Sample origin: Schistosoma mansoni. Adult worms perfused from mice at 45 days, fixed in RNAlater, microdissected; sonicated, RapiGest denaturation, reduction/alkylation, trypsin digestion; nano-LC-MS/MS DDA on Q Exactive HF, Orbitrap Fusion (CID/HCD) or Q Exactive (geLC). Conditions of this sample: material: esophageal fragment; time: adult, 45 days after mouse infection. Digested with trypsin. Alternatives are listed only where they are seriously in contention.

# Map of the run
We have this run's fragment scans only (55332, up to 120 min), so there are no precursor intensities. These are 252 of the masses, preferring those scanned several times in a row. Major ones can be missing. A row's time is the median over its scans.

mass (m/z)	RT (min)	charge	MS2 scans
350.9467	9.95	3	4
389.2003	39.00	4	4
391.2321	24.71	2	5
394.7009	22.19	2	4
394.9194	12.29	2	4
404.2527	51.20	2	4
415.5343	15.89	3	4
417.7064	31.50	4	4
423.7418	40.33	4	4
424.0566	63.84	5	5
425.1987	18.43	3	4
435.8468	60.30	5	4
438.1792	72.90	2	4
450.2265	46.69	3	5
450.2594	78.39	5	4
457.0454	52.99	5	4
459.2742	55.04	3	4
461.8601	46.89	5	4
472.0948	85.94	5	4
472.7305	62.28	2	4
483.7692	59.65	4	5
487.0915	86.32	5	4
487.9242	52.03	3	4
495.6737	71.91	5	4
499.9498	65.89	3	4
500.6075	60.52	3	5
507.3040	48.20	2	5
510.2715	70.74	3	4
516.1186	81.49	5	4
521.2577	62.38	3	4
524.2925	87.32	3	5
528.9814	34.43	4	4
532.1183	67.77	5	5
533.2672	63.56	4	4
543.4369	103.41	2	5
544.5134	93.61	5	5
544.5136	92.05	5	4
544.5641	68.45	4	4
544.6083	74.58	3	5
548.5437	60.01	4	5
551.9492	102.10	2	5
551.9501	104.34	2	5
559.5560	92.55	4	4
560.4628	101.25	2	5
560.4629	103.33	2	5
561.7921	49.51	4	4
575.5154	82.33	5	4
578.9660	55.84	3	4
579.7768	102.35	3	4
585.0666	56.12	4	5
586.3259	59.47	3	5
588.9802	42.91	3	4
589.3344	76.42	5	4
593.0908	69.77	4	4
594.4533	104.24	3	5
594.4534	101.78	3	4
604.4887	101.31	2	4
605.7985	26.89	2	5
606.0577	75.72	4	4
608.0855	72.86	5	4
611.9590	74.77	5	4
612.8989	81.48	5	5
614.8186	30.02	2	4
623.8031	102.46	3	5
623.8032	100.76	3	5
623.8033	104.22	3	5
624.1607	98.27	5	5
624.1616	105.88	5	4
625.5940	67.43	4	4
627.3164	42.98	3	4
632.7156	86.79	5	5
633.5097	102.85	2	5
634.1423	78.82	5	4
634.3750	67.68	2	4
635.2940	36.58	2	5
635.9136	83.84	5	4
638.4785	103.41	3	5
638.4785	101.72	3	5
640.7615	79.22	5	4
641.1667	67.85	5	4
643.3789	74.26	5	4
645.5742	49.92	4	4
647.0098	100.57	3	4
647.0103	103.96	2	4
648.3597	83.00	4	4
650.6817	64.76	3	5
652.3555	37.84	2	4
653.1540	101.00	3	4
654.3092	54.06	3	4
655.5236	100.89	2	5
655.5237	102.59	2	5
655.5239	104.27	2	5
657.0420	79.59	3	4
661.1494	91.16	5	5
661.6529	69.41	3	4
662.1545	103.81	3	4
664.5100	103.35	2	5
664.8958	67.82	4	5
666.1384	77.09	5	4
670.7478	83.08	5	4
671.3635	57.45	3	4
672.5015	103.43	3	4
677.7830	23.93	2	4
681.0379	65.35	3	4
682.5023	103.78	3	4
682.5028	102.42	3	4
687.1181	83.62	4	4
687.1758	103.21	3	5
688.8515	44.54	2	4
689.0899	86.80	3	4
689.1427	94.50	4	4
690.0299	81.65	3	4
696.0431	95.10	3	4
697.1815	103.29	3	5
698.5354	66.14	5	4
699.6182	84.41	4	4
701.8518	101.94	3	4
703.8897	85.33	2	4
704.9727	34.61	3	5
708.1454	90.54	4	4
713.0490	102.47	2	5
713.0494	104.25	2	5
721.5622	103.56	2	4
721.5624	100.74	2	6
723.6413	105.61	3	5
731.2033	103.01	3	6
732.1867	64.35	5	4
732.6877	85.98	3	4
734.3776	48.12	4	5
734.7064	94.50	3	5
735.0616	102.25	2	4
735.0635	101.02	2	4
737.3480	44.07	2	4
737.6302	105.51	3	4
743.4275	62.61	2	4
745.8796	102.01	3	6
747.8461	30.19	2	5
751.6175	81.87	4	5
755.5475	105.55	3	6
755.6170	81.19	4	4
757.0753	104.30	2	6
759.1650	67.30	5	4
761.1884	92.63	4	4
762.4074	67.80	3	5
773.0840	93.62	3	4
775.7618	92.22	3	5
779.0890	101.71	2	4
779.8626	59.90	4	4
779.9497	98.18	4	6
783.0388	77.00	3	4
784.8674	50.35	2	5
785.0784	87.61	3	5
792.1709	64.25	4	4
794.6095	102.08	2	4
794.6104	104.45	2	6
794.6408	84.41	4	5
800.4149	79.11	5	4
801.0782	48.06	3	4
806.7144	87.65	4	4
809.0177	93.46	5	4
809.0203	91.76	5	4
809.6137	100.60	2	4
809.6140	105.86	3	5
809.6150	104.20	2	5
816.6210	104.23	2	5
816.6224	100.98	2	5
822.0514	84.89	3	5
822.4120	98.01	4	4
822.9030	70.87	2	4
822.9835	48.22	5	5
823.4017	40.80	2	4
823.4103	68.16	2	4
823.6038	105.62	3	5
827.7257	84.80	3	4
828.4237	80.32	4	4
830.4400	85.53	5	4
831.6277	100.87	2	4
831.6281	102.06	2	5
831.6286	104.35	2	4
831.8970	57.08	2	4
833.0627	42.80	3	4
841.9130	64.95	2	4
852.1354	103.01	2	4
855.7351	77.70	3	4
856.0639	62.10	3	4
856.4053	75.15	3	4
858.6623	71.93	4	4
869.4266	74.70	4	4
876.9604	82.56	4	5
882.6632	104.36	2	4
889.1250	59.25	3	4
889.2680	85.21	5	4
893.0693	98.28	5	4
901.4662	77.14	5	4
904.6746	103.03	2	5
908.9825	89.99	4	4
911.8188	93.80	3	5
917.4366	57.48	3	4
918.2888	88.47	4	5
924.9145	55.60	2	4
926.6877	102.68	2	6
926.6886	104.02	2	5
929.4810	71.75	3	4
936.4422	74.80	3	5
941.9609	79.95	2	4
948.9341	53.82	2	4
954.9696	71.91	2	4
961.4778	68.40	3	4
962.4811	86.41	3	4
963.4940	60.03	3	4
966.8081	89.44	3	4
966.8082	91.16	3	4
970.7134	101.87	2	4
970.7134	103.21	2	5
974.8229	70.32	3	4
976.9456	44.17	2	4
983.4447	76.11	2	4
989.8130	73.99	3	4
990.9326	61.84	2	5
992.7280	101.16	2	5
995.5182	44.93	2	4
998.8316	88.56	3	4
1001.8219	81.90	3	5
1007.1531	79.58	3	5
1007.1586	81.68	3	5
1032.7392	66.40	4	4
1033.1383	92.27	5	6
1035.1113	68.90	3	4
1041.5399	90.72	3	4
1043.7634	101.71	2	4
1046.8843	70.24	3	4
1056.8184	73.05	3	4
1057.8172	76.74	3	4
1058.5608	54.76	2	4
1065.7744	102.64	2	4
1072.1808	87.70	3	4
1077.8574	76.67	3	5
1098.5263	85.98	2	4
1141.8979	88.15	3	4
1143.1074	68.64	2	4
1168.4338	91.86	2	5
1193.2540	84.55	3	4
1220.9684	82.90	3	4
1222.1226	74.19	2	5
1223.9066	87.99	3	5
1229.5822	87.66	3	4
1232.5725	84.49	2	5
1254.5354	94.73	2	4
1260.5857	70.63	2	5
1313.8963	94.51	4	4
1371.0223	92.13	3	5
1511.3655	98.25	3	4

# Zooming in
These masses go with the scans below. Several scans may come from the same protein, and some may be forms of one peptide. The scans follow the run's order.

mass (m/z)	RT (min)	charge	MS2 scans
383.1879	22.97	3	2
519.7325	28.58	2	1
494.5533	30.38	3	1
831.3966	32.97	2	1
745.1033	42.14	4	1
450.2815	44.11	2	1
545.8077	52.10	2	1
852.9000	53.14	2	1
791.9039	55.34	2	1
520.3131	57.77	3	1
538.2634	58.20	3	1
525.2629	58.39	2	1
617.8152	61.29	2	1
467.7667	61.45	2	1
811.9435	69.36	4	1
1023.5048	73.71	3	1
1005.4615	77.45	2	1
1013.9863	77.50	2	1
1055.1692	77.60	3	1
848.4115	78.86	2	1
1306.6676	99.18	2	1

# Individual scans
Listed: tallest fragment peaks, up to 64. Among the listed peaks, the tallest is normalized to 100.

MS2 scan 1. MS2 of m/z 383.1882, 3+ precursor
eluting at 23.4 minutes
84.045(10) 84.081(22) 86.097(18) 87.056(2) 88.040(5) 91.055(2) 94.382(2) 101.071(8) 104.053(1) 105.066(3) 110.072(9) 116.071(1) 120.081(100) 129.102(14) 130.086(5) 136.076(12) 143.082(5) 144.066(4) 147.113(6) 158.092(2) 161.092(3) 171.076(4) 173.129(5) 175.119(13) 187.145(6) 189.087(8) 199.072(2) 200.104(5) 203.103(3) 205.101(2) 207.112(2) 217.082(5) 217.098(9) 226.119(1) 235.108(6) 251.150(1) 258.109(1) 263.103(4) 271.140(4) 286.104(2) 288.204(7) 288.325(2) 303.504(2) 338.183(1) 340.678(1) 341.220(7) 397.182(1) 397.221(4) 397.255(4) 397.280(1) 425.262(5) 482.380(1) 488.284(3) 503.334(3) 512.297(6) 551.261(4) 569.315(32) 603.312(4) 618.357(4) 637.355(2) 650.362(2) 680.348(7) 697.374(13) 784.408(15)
Interpreted peaks:
immonium Q-NH3: 84.045
immonium L/I: 86.097
immonium D: 88.040
immonium Q: 101.071
immonium H: 110.072
immonium F: 120.081
y1-NH3: 158.092
int TS-CO: 161.092
int TS-H2O: 171.076
y1: 175.119
int TS: 189.087
int DT-H2O: 199.072
int DT: 217.082
a2: 235.108
int HL: 251.150
b2: 263.103
y2: 288.204
int SHL: 338.183
y6-NH3++: 340.678
y3: 425.262
y4: 512.297
y5: 569.315
y6-NH3: 680.348
y6: 697.374
y7: 784.408
Peptide call: FDTSQGSHLR (confident, 99%)
Source protein: Rna-binding protein related (A0A3Q0KS80)

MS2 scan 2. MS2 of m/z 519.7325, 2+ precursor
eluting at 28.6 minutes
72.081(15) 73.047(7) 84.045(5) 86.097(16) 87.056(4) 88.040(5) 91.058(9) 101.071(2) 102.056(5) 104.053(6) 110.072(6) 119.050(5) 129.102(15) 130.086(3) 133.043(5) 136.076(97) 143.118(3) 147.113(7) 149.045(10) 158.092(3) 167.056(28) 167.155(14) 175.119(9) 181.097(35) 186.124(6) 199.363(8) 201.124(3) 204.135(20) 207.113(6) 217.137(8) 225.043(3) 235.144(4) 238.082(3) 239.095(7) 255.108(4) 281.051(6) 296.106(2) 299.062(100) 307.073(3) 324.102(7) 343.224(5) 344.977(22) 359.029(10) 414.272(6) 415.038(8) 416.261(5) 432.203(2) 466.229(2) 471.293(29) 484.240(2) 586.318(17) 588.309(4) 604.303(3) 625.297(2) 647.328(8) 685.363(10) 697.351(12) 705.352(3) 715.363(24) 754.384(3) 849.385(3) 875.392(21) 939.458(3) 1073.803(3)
Interpreted peaks:
immonium E-H2O: 84.045
immonium L/I: 86.097
immonium D: 88.040
immonium E: 102.056
y1-H2O: 129.102
y1-NH3: 130.086
immonium C(cam): 133.043
immonium Y: 136.076
y1: 147.113
y2-H2O: 186.124
y2: 204.135
a2: 296.106
b2: 324.102
y4: 414.272
y5: 471.293
y6: 586.318
y7-H2O: 697.351
y7: 715.363
y8: 875.392
Peptide call: YC[+57.0215]EDGPLGK (confident, 99%)
Source protein: Protein kinase domain-containing protein (A0A3Q0KTA0)

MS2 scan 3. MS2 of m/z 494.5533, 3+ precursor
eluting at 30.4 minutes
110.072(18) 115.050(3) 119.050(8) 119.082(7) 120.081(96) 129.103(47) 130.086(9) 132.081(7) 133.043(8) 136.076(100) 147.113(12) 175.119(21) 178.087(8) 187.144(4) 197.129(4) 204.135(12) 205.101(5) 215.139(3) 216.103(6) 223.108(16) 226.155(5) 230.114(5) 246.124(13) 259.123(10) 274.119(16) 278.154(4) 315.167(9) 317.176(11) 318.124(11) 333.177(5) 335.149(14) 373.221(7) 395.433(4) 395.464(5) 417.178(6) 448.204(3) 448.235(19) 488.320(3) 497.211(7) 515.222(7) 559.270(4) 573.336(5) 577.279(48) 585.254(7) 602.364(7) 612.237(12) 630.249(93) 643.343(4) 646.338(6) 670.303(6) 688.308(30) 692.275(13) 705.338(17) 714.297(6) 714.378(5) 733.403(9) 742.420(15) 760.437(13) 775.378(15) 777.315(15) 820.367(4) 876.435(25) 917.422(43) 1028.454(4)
Interpreted peaks:
immonium F: 120.081
immonium C(cam): 133.043
y1: 175.119
y2-NH3: 318.124
y2: 335.149
y3: 448.235
b4-H2O: 497.211
b4: 515.222
y4-H2O: 559.270
y4: 577.279
b5-H2O: 612.237
b5: 630.249
y5-NH3: 688.308
y5: 705.338
b6: 777.315
Peptide call: ERNDDFQEIC[+57.0215]R (confident, 99%)
Source protein: phosphoinositide 5-phosphatase (A0A5K4F882)

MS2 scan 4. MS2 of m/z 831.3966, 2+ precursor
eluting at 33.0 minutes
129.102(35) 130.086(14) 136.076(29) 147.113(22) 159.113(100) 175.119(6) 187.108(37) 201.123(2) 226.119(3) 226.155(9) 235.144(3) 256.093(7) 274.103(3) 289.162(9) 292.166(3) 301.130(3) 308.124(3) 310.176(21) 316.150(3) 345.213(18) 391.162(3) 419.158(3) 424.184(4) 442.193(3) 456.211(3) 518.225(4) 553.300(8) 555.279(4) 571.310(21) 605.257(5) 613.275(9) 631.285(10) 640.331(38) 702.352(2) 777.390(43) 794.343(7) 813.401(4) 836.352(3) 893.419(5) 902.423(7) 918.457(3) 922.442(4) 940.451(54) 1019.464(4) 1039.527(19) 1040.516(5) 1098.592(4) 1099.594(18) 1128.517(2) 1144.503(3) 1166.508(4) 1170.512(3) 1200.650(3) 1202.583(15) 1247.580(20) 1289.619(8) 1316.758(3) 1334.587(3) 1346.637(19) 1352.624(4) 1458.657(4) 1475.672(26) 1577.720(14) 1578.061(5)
Interpreted peaks:
y1-H2O: 129.102
y1-NH3: 130.086
immonium Y: 136.076
y1: 147.113
a2: 159.113
b2: 187.108
int EGS-H2O: 256.093
int EGS: 274.103
y2-H2O: 292.166
int YH: 301.130
int GSY: 308.124
y2: 310.176
b3: 316.150
b5-H2O: 442.193
y5: 553.300
b6-H2O: 605.257
y6: 640.331
y7: 777.390
y8-H2O: 922.442
y8: 940.451
y9: 1039.527
b11: 1166.508
y10: 1202.583
y11: 1289.619
y12: 1346.637
b13: 1352.624
y13-NH3: 1458.657
y13: 1475.672
Peptide call: SVEGSYVYHSGSVYK (confident, 99%)
Source protein: Rab GDP dissociation inhibitor (G4VC26)

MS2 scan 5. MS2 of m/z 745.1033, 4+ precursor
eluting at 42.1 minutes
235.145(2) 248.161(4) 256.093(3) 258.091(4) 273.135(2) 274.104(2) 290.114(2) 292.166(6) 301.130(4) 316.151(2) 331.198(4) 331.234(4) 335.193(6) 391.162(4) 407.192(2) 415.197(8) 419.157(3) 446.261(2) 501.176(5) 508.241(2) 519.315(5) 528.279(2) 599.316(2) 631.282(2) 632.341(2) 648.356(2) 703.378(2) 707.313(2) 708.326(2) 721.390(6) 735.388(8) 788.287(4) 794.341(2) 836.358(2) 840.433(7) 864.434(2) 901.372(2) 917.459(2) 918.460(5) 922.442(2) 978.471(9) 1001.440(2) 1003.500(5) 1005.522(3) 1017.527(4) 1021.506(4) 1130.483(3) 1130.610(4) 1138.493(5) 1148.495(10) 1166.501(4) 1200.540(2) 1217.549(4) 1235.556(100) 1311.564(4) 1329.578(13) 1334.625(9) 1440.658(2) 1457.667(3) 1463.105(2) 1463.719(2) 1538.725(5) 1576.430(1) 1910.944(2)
Interpreted peaks:
y2: 248.161
int EGS-H2O: 256.093
int PC[+57.0215]: 258.091
int YH-CO: 273.135
int EGS: 274.104
int YK: 292.166
int YH: 301.130
b3: 316.151
y3: 335.193
int GSYV: 407.192
int PC[+57.0215]NE: 501.176
y5: 519.315
y6: 648.356
y7: 735.388
y8: 864.434
y9: 978.471
b11-H2O: 1148.495
b11: 1166.501
y11-H2O: 1217.549
y11: 1235.556
y12: 1334.625
Peptide call: SVEGSYVYHSGSVYKVPC[+57.0215]NESEALSTK (probable, 90%)
Source protein: Rab GDP dissociation inhibitor (G4VC26)

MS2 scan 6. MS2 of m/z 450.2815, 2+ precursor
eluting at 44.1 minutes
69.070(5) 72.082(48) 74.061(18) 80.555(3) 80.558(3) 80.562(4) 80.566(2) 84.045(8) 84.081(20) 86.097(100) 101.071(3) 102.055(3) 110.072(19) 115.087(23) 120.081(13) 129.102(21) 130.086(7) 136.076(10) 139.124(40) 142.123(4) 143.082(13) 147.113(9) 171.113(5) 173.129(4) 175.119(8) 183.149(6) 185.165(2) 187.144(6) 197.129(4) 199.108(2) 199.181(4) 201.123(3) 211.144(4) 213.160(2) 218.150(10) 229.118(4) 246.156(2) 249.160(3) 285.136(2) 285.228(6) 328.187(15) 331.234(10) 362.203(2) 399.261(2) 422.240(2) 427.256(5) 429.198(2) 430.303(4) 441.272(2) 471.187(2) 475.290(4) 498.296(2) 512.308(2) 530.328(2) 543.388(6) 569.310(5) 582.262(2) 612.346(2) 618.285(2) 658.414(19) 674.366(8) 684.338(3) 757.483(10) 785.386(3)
Interpreted peaks:
immonium V: 72.082
immonium K-NH3: 84.081
immonium L/I: 86.097
a2: 115.087
y1-H2O: 129.102
y1-NH3: 130.086
b2: 143.082
y1: 147.113
int AV: 171.113
int LV-CO: 185.165
y2-NH3: 201.123
int LV: 213.160
y2: 218.150
int DL: 229.118
int VDL: 328.187
y3: 331.234
int VDLV: 427.256
y4: 430.303
precursor-H2O++: 441.272
y5: 543.388
y6: 658.414
y7: 757.483
Peptide call: AAVDLVLAK (confident, 99%)
Source protein: Rna-binding protein related (A0A3Q0KS80)

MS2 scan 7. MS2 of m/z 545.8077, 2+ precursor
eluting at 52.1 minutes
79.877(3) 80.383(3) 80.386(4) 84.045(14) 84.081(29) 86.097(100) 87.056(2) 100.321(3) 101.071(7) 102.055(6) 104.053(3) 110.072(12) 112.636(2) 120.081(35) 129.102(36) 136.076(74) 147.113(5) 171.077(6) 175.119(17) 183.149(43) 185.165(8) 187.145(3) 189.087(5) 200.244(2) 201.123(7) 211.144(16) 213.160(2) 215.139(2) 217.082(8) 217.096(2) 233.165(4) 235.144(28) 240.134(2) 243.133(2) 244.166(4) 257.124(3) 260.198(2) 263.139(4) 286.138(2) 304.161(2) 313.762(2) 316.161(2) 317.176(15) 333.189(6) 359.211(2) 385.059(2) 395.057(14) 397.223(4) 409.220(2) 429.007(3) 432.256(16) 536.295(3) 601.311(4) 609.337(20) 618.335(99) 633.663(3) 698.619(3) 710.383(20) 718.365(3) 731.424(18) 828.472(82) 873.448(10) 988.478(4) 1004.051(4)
Interpreted peaks:
immonium L/I: 86.097
immonium Y: 136.076
y1: 175.119
int PI-CO: 183.149
int PI: 211.144
a2: 235.144
b2: 263.139
y3-NH3: 316.161
y3: 333.189
int PIW: 397.223
y4: 432.256
y5-NH3: 601.311
y5: 618.335
y6: 731.424
y7: 828.472
Peptide call: YVPIWVGTR (confident, 99%)
Source protein: BOS complex subunit TMEM147 (G4V9J3)
Another precursor seems to contribute: TDYTSLFSR (2+), giving b2 217.082, y3 409.220, y5 609.337, y6 710.383, y7 873.448, y8 988.478

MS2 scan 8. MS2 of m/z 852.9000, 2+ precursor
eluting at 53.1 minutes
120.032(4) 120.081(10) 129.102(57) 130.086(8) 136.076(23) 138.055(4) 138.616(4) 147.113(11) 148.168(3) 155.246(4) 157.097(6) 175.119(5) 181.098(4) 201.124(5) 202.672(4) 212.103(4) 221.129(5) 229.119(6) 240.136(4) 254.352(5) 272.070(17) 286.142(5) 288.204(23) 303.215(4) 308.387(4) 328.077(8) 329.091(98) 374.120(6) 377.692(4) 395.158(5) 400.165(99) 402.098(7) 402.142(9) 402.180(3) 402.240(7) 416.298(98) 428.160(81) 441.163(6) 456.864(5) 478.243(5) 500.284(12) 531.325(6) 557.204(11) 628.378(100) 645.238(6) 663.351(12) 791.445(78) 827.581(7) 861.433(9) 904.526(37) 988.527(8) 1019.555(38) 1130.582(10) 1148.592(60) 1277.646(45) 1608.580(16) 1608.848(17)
Interpreted peaks:
y1-H2O: 129.102
y1-NH3: 130.086
immonium Y: 136.076
y1: 147.113
int GV: 157.097
int VE-CO: 201.124
int VE: 229.119
b2: 272.070
int GVE: 286.142
y2: 303.215
b3: 329.091
int EED: 374.120
a4: 400.165
y3: 416.298
b4: 428.160
y4: 531.325
b5: 557.204
y5: 628.378
y6: 791.445
y7: 904.526
y8: 1019.555
y9-H2O: 1130.582
y9: 1148.592
y10: 1277.646
Peptide call: C[+57.0215]Q[-17.0265]GVEEDIYPDLRK (likely, 75%); alternatively something else (unlikely, 25%)
Source protein: phosphoinositide 5-phosphatase (A0A5K4F882), if the peptide is right

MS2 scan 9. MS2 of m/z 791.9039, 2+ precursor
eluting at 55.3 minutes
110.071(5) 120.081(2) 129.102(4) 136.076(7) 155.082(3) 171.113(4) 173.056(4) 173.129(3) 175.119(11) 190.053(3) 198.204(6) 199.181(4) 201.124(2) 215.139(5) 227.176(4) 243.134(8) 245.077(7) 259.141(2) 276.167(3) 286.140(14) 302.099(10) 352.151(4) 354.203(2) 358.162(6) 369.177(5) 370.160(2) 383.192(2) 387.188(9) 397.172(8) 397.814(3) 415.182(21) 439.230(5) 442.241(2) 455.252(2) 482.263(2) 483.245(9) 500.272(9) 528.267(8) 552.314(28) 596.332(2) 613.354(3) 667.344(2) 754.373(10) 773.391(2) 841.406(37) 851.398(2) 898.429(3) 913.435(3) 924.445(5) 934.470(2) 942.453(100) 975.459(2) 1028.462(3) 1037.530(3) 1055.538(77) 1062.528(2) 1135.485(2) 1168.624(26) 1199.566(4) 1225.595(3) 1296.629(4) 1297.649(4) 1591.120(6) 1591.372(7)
Interpreted peaks:
immonium Y: 136.076
b2: 171.113
int GD: 173.056
y1: 175.119
int LL-CO: 199.181
int LT: 215.139
int LL: 227.176
int EL: 243.134
int DE: 245.077
y2-NH3: 259.141
y2: 276.167
b3: 286.140
int GDE: 302.099
int DEL: 358.162
a4: 387.188
b4-H2O: 397.172
b4: 415.182
y3: 439.230
a5: 500.272
b5: 528.267
y4: 552.314
y5: 667.344
y6: 754.373
y7: 841.406
y8-H2O: 924.445
y8: 942.453
y9-H2O: 1037.530
y9: 1055.538
y10: 1168.624
Peptide call: LGDELLTSSDIYTR (confident, 99%)
Source protein: phosphoinositide 5-phosphatase (A0A5K4F882)

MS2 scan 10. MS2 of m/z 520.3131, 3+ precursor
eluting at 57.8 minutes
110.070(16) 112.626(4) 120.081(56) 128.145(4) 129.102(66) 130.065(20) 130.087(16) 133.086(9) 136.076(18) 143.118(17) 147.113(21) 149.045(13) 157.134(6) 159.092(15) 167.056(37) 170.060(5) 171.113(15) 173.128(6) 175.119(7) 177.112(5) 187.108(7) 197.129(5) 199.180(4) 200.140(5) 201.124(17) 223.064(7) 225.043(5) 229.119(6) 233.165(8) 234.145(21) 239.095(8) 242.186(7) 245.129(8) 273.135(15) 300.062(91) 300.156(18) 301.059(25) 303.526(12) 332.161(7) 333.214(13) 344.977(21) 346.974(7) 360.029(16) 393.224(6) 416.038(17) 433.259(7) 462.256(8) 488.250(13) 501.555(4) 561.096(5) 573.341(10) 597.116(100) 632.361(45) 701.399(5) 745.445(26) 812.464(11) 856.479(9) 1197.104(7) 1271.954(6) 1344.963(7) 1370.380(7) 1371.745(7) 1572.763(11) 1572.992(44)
Interpreted peaks:
immonium F: 120.081
y1-H2O: 129.102
y1-NH3: 130.087
y1: 147.113
y2: 234.145
b2: 242.186
int GLE: 300.156
int SPF: 332.161
y3: 333.214
y4: 462.256
b5: 573.341
y6: 632.361
y7: 745.445
y8-NH3: 856.479
Peptide call: IKSPFIQLGLEVSK (confident, 99%)
Source protein: Protein kinase domain-containing protein (A0A3Q0KTA0)

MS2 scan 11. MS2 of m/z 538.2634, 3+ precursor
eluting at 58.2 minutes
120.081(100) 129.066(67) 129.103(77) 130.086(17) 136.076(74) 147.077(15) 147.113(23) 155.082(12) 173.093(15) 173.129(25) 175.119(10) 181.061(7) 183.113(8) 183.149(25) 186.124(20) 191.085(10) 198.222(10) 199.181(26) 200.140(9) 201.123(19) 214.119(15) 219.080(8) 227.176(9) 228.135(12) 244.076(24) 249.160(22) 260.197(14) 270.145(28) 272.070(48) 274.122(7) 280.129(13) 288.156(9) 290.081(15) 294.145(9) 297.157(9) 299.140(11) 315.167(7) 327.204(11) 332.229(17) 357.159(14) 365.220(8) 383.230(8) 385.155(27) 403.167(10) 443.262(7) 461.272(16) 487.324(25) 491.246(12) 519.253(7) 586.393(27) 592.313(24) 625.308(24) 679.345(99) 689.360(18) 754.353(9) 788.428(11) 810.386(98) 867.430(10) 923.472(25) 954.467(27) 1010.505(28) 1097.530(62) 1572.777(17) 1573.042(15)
Interpreted peaks:
y1-H2O: 129.103
y1-NH3: 130.086
y1: 147.113
int LSS-H2O: 270.145
b2-H2O: 272.070
int LSS: 288.156
b2: 290.081
int EGK-H2O: 297.157
int EGK: 315.167
y3: 332.229
b3-H2O: 385.155
b3: 403.167
y4-H2O: 443.262
y4: 461.272
y5: 592.313
y6: 679.345
y7: 810.386
y8: 923.472
y9: 1010.505
y10: 1097.530
Peptide call: EC[+57.0215]ILSSLMSMEGKK (confident, 99%)
Source protein: Rab GDP dissociation inhibitor (G4VC26)

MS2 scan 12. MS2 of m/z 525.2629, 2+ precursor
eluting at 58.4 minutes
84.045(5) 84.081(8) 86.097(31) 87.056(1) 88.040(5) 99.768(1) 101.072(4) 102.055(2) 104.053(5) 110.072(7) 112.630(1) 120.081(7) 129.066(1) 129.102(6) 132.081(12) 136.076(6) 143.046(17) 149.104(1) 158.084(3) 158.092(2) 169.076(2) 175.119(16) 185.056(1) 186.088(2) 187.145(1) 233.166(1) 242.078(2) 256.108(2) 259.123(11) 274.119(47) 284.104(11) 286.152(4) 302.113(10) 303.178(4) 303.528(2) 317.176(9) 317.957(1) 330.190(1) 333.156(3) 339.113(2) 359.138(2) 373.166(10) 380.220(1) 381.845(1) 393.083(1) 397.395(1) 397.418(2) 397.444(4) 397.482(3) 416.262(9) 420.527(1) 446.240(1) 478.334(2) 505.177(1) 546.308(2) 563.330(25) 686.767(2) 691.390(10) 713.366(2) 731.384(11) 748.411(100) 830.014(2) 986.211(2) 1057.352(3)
Interpreted peaks:
immonium Q-NH3: 84.045
immonium L/I: 86.097
a1: 88.040
immonium Q: 101.072
immonium F: 120.081
y1-NH3: 158.092
y1: 175.119
int GQ: 186.088
a2: 274.119
b2-H2O: 284.104
y2-NH3: 286.152
b2: 302.113
y2: 303.178
int GQF: 333.156
b3: 359.138
y3: 416.262
int GQFL: 446.240
y4-NH3: 546.308
y4: 563.330
y5: 691.390
y6-NH3: 731.384
y6: 748.411
Peptide call: DWGQFLQR (confident, 99%)
Source protein: phosphoinositide 5-phosphatase (A0A5K4F882)

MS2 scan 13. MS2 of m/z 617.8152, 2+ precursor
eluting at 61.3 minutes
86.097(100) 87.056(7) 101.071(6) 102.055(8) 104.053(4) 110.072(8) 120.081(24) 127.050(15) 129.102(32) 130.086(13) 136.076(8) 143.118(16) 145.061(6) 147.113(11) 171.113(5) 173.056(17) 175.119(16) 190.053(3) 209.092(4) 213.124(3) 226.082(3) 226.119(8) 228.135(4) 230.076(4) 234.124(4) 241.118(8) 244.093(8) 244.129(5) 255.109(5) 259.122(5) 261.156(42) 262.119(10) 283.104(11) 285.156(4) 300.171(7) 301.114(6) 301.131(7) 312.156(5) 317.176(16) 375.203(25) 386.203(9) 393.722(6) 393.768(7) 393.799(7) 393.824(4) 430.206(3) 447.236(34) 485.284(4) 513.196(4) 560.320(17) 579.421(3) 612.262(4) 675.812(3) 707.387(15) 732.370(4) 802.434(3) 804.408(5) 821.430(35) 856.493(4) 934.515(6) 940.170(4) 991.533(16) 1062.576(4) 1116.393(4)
Interpreted peaks:
immonium L/I: 86.097
immonium N: 87.056
immonium F: 120.081
y1-H2O: 129.102
y1-NH3: 130.086
int GL-CO: 143.118
a2: 145.061
y1: 147.113
int GL: 171.113
b2: 173.056
b3-H2O: 226.082
int LN: 228.135
int NF-CO: 234.124
b3: 244.093
y2-NH3: 244.129
y2: 261.156
int NF: 262.119
b4-H2O: 283.104
int GLN: 285.156
int LW: 300.171
b4: 301.114
int WN: 301.131
int LNF: 375.203
y3-NH3: 430.206
y3: 447.236
y4: 560.320
y5: 707.387
y6-NH3: 804.408
y6: 821.430
y7: 934.515
y8: 991.533
y9: 1062.576
Peptide call: GDAGLNFLWNK (confident, 99%)
Source protein: phosphoinositide 5-phosphatase (A0A5K4F882)

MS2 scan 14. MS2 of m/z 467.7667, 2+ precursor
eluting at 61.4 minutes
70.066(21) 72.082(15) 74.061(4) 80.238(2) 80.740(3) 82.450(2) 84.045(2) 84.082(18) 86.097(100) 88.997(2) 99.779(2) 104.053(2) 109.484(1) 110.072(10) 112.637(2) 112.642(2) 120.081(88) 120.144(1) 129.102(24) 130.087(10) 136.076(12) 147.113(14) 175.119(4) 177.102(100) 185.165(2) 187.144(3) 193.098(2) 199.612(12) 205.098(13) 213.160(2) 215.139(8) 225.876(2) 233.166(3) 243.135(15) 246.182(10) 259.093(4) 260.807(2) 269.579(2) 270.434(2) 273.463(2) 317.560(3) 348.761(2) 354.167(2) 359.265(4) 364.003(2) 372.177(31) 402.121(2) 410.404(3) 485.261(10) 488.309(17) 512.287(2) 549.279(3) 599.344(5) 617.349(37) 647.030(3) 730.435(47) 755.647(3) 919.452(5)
Interpreted peaks:
immonium V: 72.082
immonium E-H2O: 84.045
immonium K-NH3: 84.082
immonium L/I: 86.097
immonium F: 120.081
y1-H2O: 129.102
y1-NH3: 130.087
y1: 147.113
a2: 177.102
int LV-CO: 185.165
b2: 205.098
int LV: 213.160
int LE-CO: 215.139
int LE: 243.135
y2: 246.182
int EE: 259.093
int LEE-H2O: 354.167
y3: 359.265
int LEE: 372.177
int LEEL: 485.261
y4: 488.309
y5-H2O: 599.344
y5: 617.349
y6: 730.435
Peptide call: GFLEELVK (confident, 99%)
Source protein: CDK5RAP3-like protein (A0A5K4F2G9)

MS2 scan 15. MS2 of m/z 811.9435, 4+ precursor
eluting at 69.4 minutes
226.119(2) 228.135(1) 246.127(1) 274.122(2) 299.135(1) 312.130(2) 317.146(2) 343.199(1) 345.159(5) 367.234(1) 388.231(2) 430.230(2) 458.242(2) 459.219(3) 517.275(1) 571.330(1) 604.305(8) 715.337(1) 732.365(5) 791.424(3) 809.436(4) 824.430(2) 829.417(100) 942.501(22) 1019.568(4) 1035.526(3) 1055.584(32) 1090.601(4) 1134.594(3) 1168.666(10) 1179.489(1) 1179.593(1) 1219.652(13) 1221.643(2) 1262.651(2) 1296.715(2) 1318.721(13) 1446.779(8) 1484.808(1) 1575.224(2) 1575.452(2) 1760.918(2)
Interpreted peaks:
int PQ: 226.119
int VQ: 228.135
int IC[+57.0215]-CO: 246.127
int IC[+57.0215]: 274.122
int STQ-H2O: 299.135
int STQ: 317.146
int TQI: 343.199
b3: 345.159
y3: 388.231
int LSTQ: 430.230
b4: 458.242
y4: 517.275
b5: 571.330
y5: 604.305
y6-NH3: 715.337
y6: 732.365
b7-H2O: 791.424
b7: 809.436
b15++: 824.430
y7: 829.417
y8: 942.501
b9: 1019.568
y9: 1055.584
b10: 1090.601
y10: 1168.666
b11: 1219.652
b12: 1318.721
b13: 1446.779
y13: 1484.808
Peptide call: AIC[+57.0215]ILTHPIAEVQNSLSTQIIIPQSEVNR (confident, 99%)
Source protein: Rab GDP dissociation inhibitor (G4VC26)

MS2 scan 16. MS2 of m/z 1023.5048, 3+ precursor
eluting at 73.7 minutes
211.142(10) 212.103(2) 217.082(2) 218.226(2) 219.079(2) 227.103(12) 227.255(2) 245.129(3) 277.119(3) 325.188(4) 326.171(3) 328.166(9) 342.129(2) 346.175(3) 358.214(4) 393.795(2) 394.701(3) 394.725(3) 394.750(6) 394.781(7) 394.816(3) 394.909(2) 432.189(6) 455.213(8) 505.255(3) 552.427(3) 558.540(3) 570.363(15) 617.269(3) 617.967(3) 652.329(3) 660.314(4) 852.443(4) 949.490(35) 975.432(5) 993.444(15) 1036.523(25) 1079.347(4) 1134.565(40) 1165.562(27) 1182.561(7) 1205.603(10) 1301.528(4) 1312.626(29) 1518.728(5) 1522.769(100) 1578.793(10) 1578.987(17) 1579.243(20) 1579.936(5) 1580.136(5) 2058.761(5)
Interpreted peaks:
int PI: 211.142
int ES: 217.082
int PE: 227.103
int FE: 277.119
int PEV: 326.171
int PIF: 358.214
int PEVE: 455.213
y4: 505.255
y5: 652.329
y7: 852.443
y8: 949.490
b8-H2O: 975.432
b8: 993.444
y9: 1036.523
y10: 1165.562
y11: 1312.626
y13: 1522.769
Peptide call: VNDC[+57.0215]VNKYPEVEVPIFESPSLFLGC[+57.0215]R (probable, 90%)
Source protein: CDK5RAP3-like protein (A0A5K4F2G9)

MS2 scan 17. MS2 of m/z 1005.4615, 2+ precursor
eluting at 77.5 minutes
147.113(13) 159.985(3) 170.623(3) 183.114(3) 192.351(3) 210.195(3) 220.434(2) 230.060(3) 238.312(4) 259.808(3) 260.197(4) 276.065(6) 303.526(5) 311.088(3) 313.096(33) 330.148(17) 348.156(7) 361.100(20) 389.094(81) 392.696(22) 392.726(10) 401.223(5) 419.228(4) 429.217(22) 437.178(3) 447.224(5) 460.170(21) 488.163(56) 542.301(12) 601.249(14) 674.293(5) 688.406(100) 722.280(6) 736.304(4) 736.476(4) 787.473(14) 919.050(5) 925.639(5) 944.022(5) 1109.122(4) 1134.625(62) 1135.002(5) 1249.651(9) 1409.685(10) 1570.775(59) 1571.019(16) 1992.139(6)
Interpreted peaks:
y1: 147.113
a2: 230.060
y2: 260.197
int C[+57.0215]D: 276.065
int PTM: 330.148
int PSY: 348.156
a3: 361.100
b3: 389.094
int VPTM: 429.217
int PSYV: 447.224
a4: 460.170
b4: 488.163
int PTMVI: 542.301
b5: 601.249
y6: 688.406
y7: 787.473
y10: 1134.625
y11: 1249.651
y12: 1409.685
Peptide call: C[+57.0215]N[-17.0265]MVIC[+57.0215]DPSYVPTMVIK (likely, 65%); alternatively something else (unlikely, 35%)
Source protein: Rab GDP dissociation inhibitor (G4VC26), if the peptide is right

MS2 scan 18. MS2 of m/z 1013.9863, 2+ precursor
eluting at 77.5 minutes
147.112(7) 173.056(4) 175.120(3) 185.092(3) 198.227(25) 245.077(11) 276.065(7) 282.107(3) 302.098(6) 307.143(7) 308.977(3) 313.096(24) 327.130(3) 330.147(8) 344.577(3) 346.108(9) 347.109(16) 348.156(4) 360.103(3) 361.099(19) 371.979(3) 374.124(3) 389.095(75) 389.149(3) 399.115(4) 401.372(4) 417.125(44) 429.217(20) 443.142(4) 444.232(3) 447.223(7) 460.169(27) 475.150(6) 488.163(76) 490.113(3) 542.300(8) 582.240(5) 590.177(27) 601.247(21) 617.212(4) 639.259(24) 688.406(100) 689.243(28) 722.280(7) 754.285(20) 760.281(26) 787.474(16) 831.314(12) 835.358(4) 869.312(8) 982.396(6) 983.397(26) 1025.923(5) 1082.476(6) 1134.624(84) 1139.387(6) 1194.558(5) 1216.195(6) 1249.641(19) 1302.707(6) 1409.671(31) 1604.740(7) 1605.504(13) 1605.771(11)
Interpreted peaks:
y1: 147.112
int PS: 185.092
int C[+57.0215]D: 276.065
int PTM: 330.147
int PSY: 348.156
b3-NH3: 389.095
int IC[+57.0215]D: 389.149
int VPTM: 429.217
int PSYV: 447.223
b4-NH3: 488.163
int PTMVI: 542.300
b5-NH3: 601.247
y6: 688.406
b6-H2O: 760.281
y7: 787.474
y10: 1134.624
y11: 1249.641
y12: 1409.671
Peptide call: C[+57.0215]NMVIC[+57.0215]DPSYVPTMVIK (probable, 90%)
Source protein: Rab GDP dissociation inhibitor (G4VC26)

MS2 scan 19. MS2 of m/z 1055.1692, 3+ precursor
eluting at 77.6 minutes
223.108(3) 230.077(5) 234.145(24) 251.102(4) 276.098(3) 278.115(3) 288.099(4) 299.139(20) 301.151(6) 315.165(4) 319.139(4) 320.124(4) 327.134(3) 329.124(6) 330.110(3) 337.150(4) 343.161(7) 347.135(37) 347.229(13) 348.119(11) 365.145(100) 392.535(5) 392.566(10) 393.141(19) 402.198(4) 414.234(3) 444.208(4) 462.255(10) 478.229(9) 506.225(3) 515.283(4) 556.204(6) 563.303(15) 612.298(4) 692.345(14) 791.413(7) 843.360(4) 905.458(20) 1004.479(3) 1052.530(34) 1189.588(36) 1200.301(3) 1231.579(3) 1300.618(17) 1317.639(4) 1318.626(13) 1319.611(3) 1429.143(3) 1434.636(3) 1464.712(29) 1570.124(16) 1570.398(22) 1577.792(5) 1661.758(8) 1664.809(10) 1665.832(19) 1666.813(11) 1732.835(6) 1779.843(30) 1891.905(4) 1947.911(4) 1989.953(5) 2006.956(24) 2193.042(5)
Interpreted peaks:
int SY-CO: 223.108
int GGD: 230.077
y2: 234.145
int SY: 251.102
int YGG: 278.115
int YY-CO: 299.139
int SVN: 301.151
int YY: 327.134
a3: 337.150
int NID: 343.161
b3-H2O: 347.135
y3: 347.229
b3-NH3: 348.119
b3: 365.145
int YGGD: 393.141
int TSVN: 402.198
int SVNI: 414.234
int NVET: 444.208
y4: 462.255
y5: 563.303
y6: 692.345
y7: 791.413
y8: 905.458
y9: 1052.530
y10: 1189.588
y11-NH3: 1300.618
y11: 1317.639
y12: 1464.712
y13: 1577.792
y14: 1664.809
y15: 1779.843
y17-NH3: 1989.953
Peptide call: NSYYGGDITSVNIDSLFQHFNVETDISK (confident, 99%)
Source protein: Rab GDP dissociation inhibitor (G4VC26)

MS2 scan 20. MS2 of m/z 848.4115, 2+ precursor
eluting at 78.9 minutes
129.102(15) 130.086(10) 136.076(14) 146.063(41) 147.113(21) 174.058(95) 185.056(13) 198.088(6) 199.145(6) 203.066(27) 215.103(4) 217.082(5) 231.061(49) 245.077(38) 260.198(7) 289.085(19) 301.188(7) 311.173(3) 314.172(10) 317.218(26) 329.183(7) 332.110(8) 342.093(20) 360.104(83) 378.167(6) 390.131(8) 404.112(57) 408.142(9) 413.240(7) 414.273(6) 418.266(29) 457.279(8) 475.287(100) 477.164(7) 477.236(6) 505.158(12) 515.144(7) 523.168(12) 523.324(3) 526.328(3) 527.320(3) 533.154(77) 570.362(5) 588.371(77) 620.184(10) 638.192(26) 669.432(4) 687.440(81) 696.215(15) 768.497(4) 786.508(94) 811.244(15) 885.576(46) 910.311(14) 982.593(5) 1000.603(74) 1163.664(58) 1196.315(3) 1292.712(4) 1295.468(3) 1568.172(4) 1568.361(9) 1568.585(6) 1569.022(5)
Interpreted peaks:
y1-H2O: 129.102
y1-NH3: 130.086
immonium Y: 136.076
a1: 146.063
y1: 147.113
b1: 174.058
int VV: 199.145
int DD-CO: 203.066
int DV: 215.103
int DE-CO: 217.082
int DD: 231.061
int DE: 245.077
y2: 260.198
b2: 289.085
int DVV: 314.172
y3: 317.218
int LGTG: 329.183
int DDE-H2O: 342.093
int DDE: 360.104
int YDV: 378.167
int DEY-H2O: 390.131
b3: 404.112
int DEY: 408.142
int DVVV: 413.240
y4: 418.266
y5-H2O: 457.279
y5: 475.287
int YDVV: 477.236
a4: 505.158
b4-H2O: 515.144
int DDEY: 523.168
b4: 533.154
y6-H2O: 570.362
y6: 588.371
y7-H2O: 669.432
y7: 687.440
b5: 696.215
y8-H2O: 768.497
y8: 786.508
b6: 811.244
y9: 885.576
b7: 910.311
y10-H2O: 982.593
y10: 1000.603
y11: 1163.664
y12: 1292.712
Peptide call: [+42.0106]-MDDEYDVVVLGTGLK (confident, 99%)
Source protein: Rab GDP dissociation inhibitor (G4VC26)

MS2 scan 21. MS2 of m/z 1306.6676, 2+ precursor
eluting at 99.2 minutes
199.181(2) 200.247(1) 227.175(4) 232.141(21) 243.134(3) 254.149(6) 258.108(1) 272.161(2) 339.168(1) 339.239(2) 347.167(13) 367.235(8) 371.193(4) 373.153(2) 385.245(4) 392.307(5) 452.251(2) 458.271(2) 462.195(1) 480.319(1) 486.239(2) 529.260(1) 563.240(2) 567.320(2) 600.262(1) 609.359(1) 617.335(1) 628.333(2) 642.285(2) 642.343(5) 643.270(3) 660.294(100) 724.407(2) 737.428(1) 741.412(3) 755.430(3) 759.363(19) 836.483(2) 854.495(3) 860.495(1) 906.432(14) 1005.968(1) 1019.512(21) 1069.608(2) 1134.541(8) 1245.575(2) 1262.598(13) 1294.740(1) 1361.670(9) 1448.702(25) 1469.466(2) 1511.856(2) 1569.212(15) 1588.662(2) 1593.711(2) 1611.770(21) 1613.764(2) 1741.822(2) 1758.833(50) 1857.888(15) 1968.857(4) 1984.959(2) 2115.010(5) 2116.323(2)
Interpreted peaks:
a2: 199.181
b2: 227.175
y2: 232.141
int IE: 243.134
int LGT-H2O: 254.149
int EQ: 258.108
int LGT: 272.161
y3: 347.167
b4-H2O: 367.235
int IEQ: 371.193
b4: 385.245
y4: 462.195
b5-H2O: 480.319
y5: 563.240
b6-H2O: 609.359
y6-H2O: 642.285
y6-NH3: 643.270
y6: 660.294
b7: 755.430
y7: 759.363
b8-H2O: 836.483
b8: 854.495
y8: 906.432
y9: 1019.512
y10: 1134.541
y11-NH3: 1245.575
y11: 1262.598
y12: 1361.670
y13: 1448.702
y14: 1611.770
y15-NH3: 1741.822
y15: 1758.833
y16: 1857.888
y18: 2115.010
Peptide call: LLGTIEQVFYSVQDLFVPTDDGR (confident, 99%)
Source protein: Rab GDP dissociation inhibitor (G4VC26)

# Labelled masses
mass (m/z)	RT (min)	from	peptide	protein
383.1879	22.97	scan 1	FDTSQGSHLR	Rna-binding protein related (A0A3Q0KS80)
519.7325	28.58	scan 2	YC[+57.0215]EDGPLGK	Protein kinase domain-containing protein (A0A3Q0KTA0)
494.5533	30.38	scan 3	ERNDDFQEIC[+57.0215]R	phosphoinositide 5-phosphatase (A0A5K4F882)
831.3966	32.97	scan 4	SVEGSYVYHSGSVYK	Rab GDP dissociation inhibitor (G4VC26)
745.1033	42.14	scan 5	SVEGSYVYHSGSVYKVPC[+57.0215]NESEALSTK	Rab GDP dissociation inhibitor (G4VC26)
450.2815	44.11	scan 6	AAVDLVLAK	Rna-binding protein related (A0A3Q0KS80)
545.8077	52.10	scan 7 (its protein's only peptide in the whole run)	YVPIWVGTR	BOS complex subunit TMEM147 (G4V9J3) (rests on one peptide)
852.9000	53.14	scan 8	C[+57.0215]Q[-17.0265]GVEEDIYPDLRK (uncertain)	phosphoinositide 5-phosphatase (A0A5K4F882), if the peptide is right
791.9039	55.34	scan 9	LGDELLTSSDIYTR	phosphoinositide 5-phosphatase (A0A5K4F882)
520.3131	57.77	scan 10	IKSPFIQLGLEVSK	Protein kinase domain-containing protein (A0A3Q0KTA0)
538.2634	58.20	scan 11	EC[+57.0215]ILSSLMSMEGKK	Rab GDP dissociation inhibitor (G4VC26)
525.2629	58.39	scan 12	DWGQFLQR	phosphoinositide 5-phosphatase (A0A5K4F882)
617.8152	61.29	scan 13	GDAGLNFLWNK	phosphoinositide 5-phosphatase (A0A5K4F882)
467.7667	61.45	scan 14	GFLEELVK	CDK5RAP3-like protein (A0A5K4F2G9)
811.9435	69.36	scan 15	AIC[+57.0215]ILTHPIAEVQNSLSTQIIIPQSEVNR	Rab GDP dissociation inhibitor (G4VC26)
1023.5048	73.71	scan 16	VNDC[+57.0215]VNKYPEVEVPIFESPSLFLGC[+57.0215]R	CDK5RAP3-like protein (A0A5K4F2G9)
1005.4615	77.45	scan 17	C[+57.0215]N[-17.0265]MVIC[+57.0215]DPSYVPTMVIK (uncertain)	Rab GDP dissociation inhibitor (G4VC26), if the peptide is right
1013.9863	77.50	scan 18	C[+57.0215]NMVIC[+57.0215]DPSYVPTMVIK	Rab GDP dissociation inhibitor (G4VC26)
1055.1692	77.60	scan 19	NSYYGGDITSVNIDSLFQHFNVETDISK	Rab GDP dissociation inhibitor (G4VC26)
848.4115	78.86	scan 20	[+42.0106]-MDDEYDVVVLGTGLK	Rab GDP dissociation inhibitor (G4VC26)
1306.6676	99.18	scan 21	LLGTIEQVFYSVQDLFVPTDDGR	Rab GDP dissociation inhibitor (G4VC26)

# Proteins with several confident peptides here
- Scans 1 and 6: 2 peptides of Rna-binding protein related (A0A3Q0KS80). These scans cover residues 223-231 and 271-280 of its 862 residues.
- Scans 2 and 10: 2 peptides of Protein kinase domain-containing protein (A0A3Q0KTA0). These scans cover residues 247-269 of its 523 residues.
- Scans 3, 9, 12 and 13: 4 peptides of phosphoinositide 5-phosphatase (A0A5K4F882). These scans cover residues 166-190, 646-653 and 739-749 of its 1357 residues. Scan 8 may belong here too.
- Scans 4, 5, 11, 15, 18, 19, 20 and 21: 8 peptides of Rab GDP dissociation inhibitor (G4VC26). These scans cover residues 1-29, 36-63, 102-128, 281-297, 304-332 and 376-398 of its 446 residues. Scan 17 may belong here too.
- Scans 14 and 16: 2 peptides of CDK5RAP3-like protein (A0A5K4F2G9). These scans cover residues 44-77 of its 560 residues.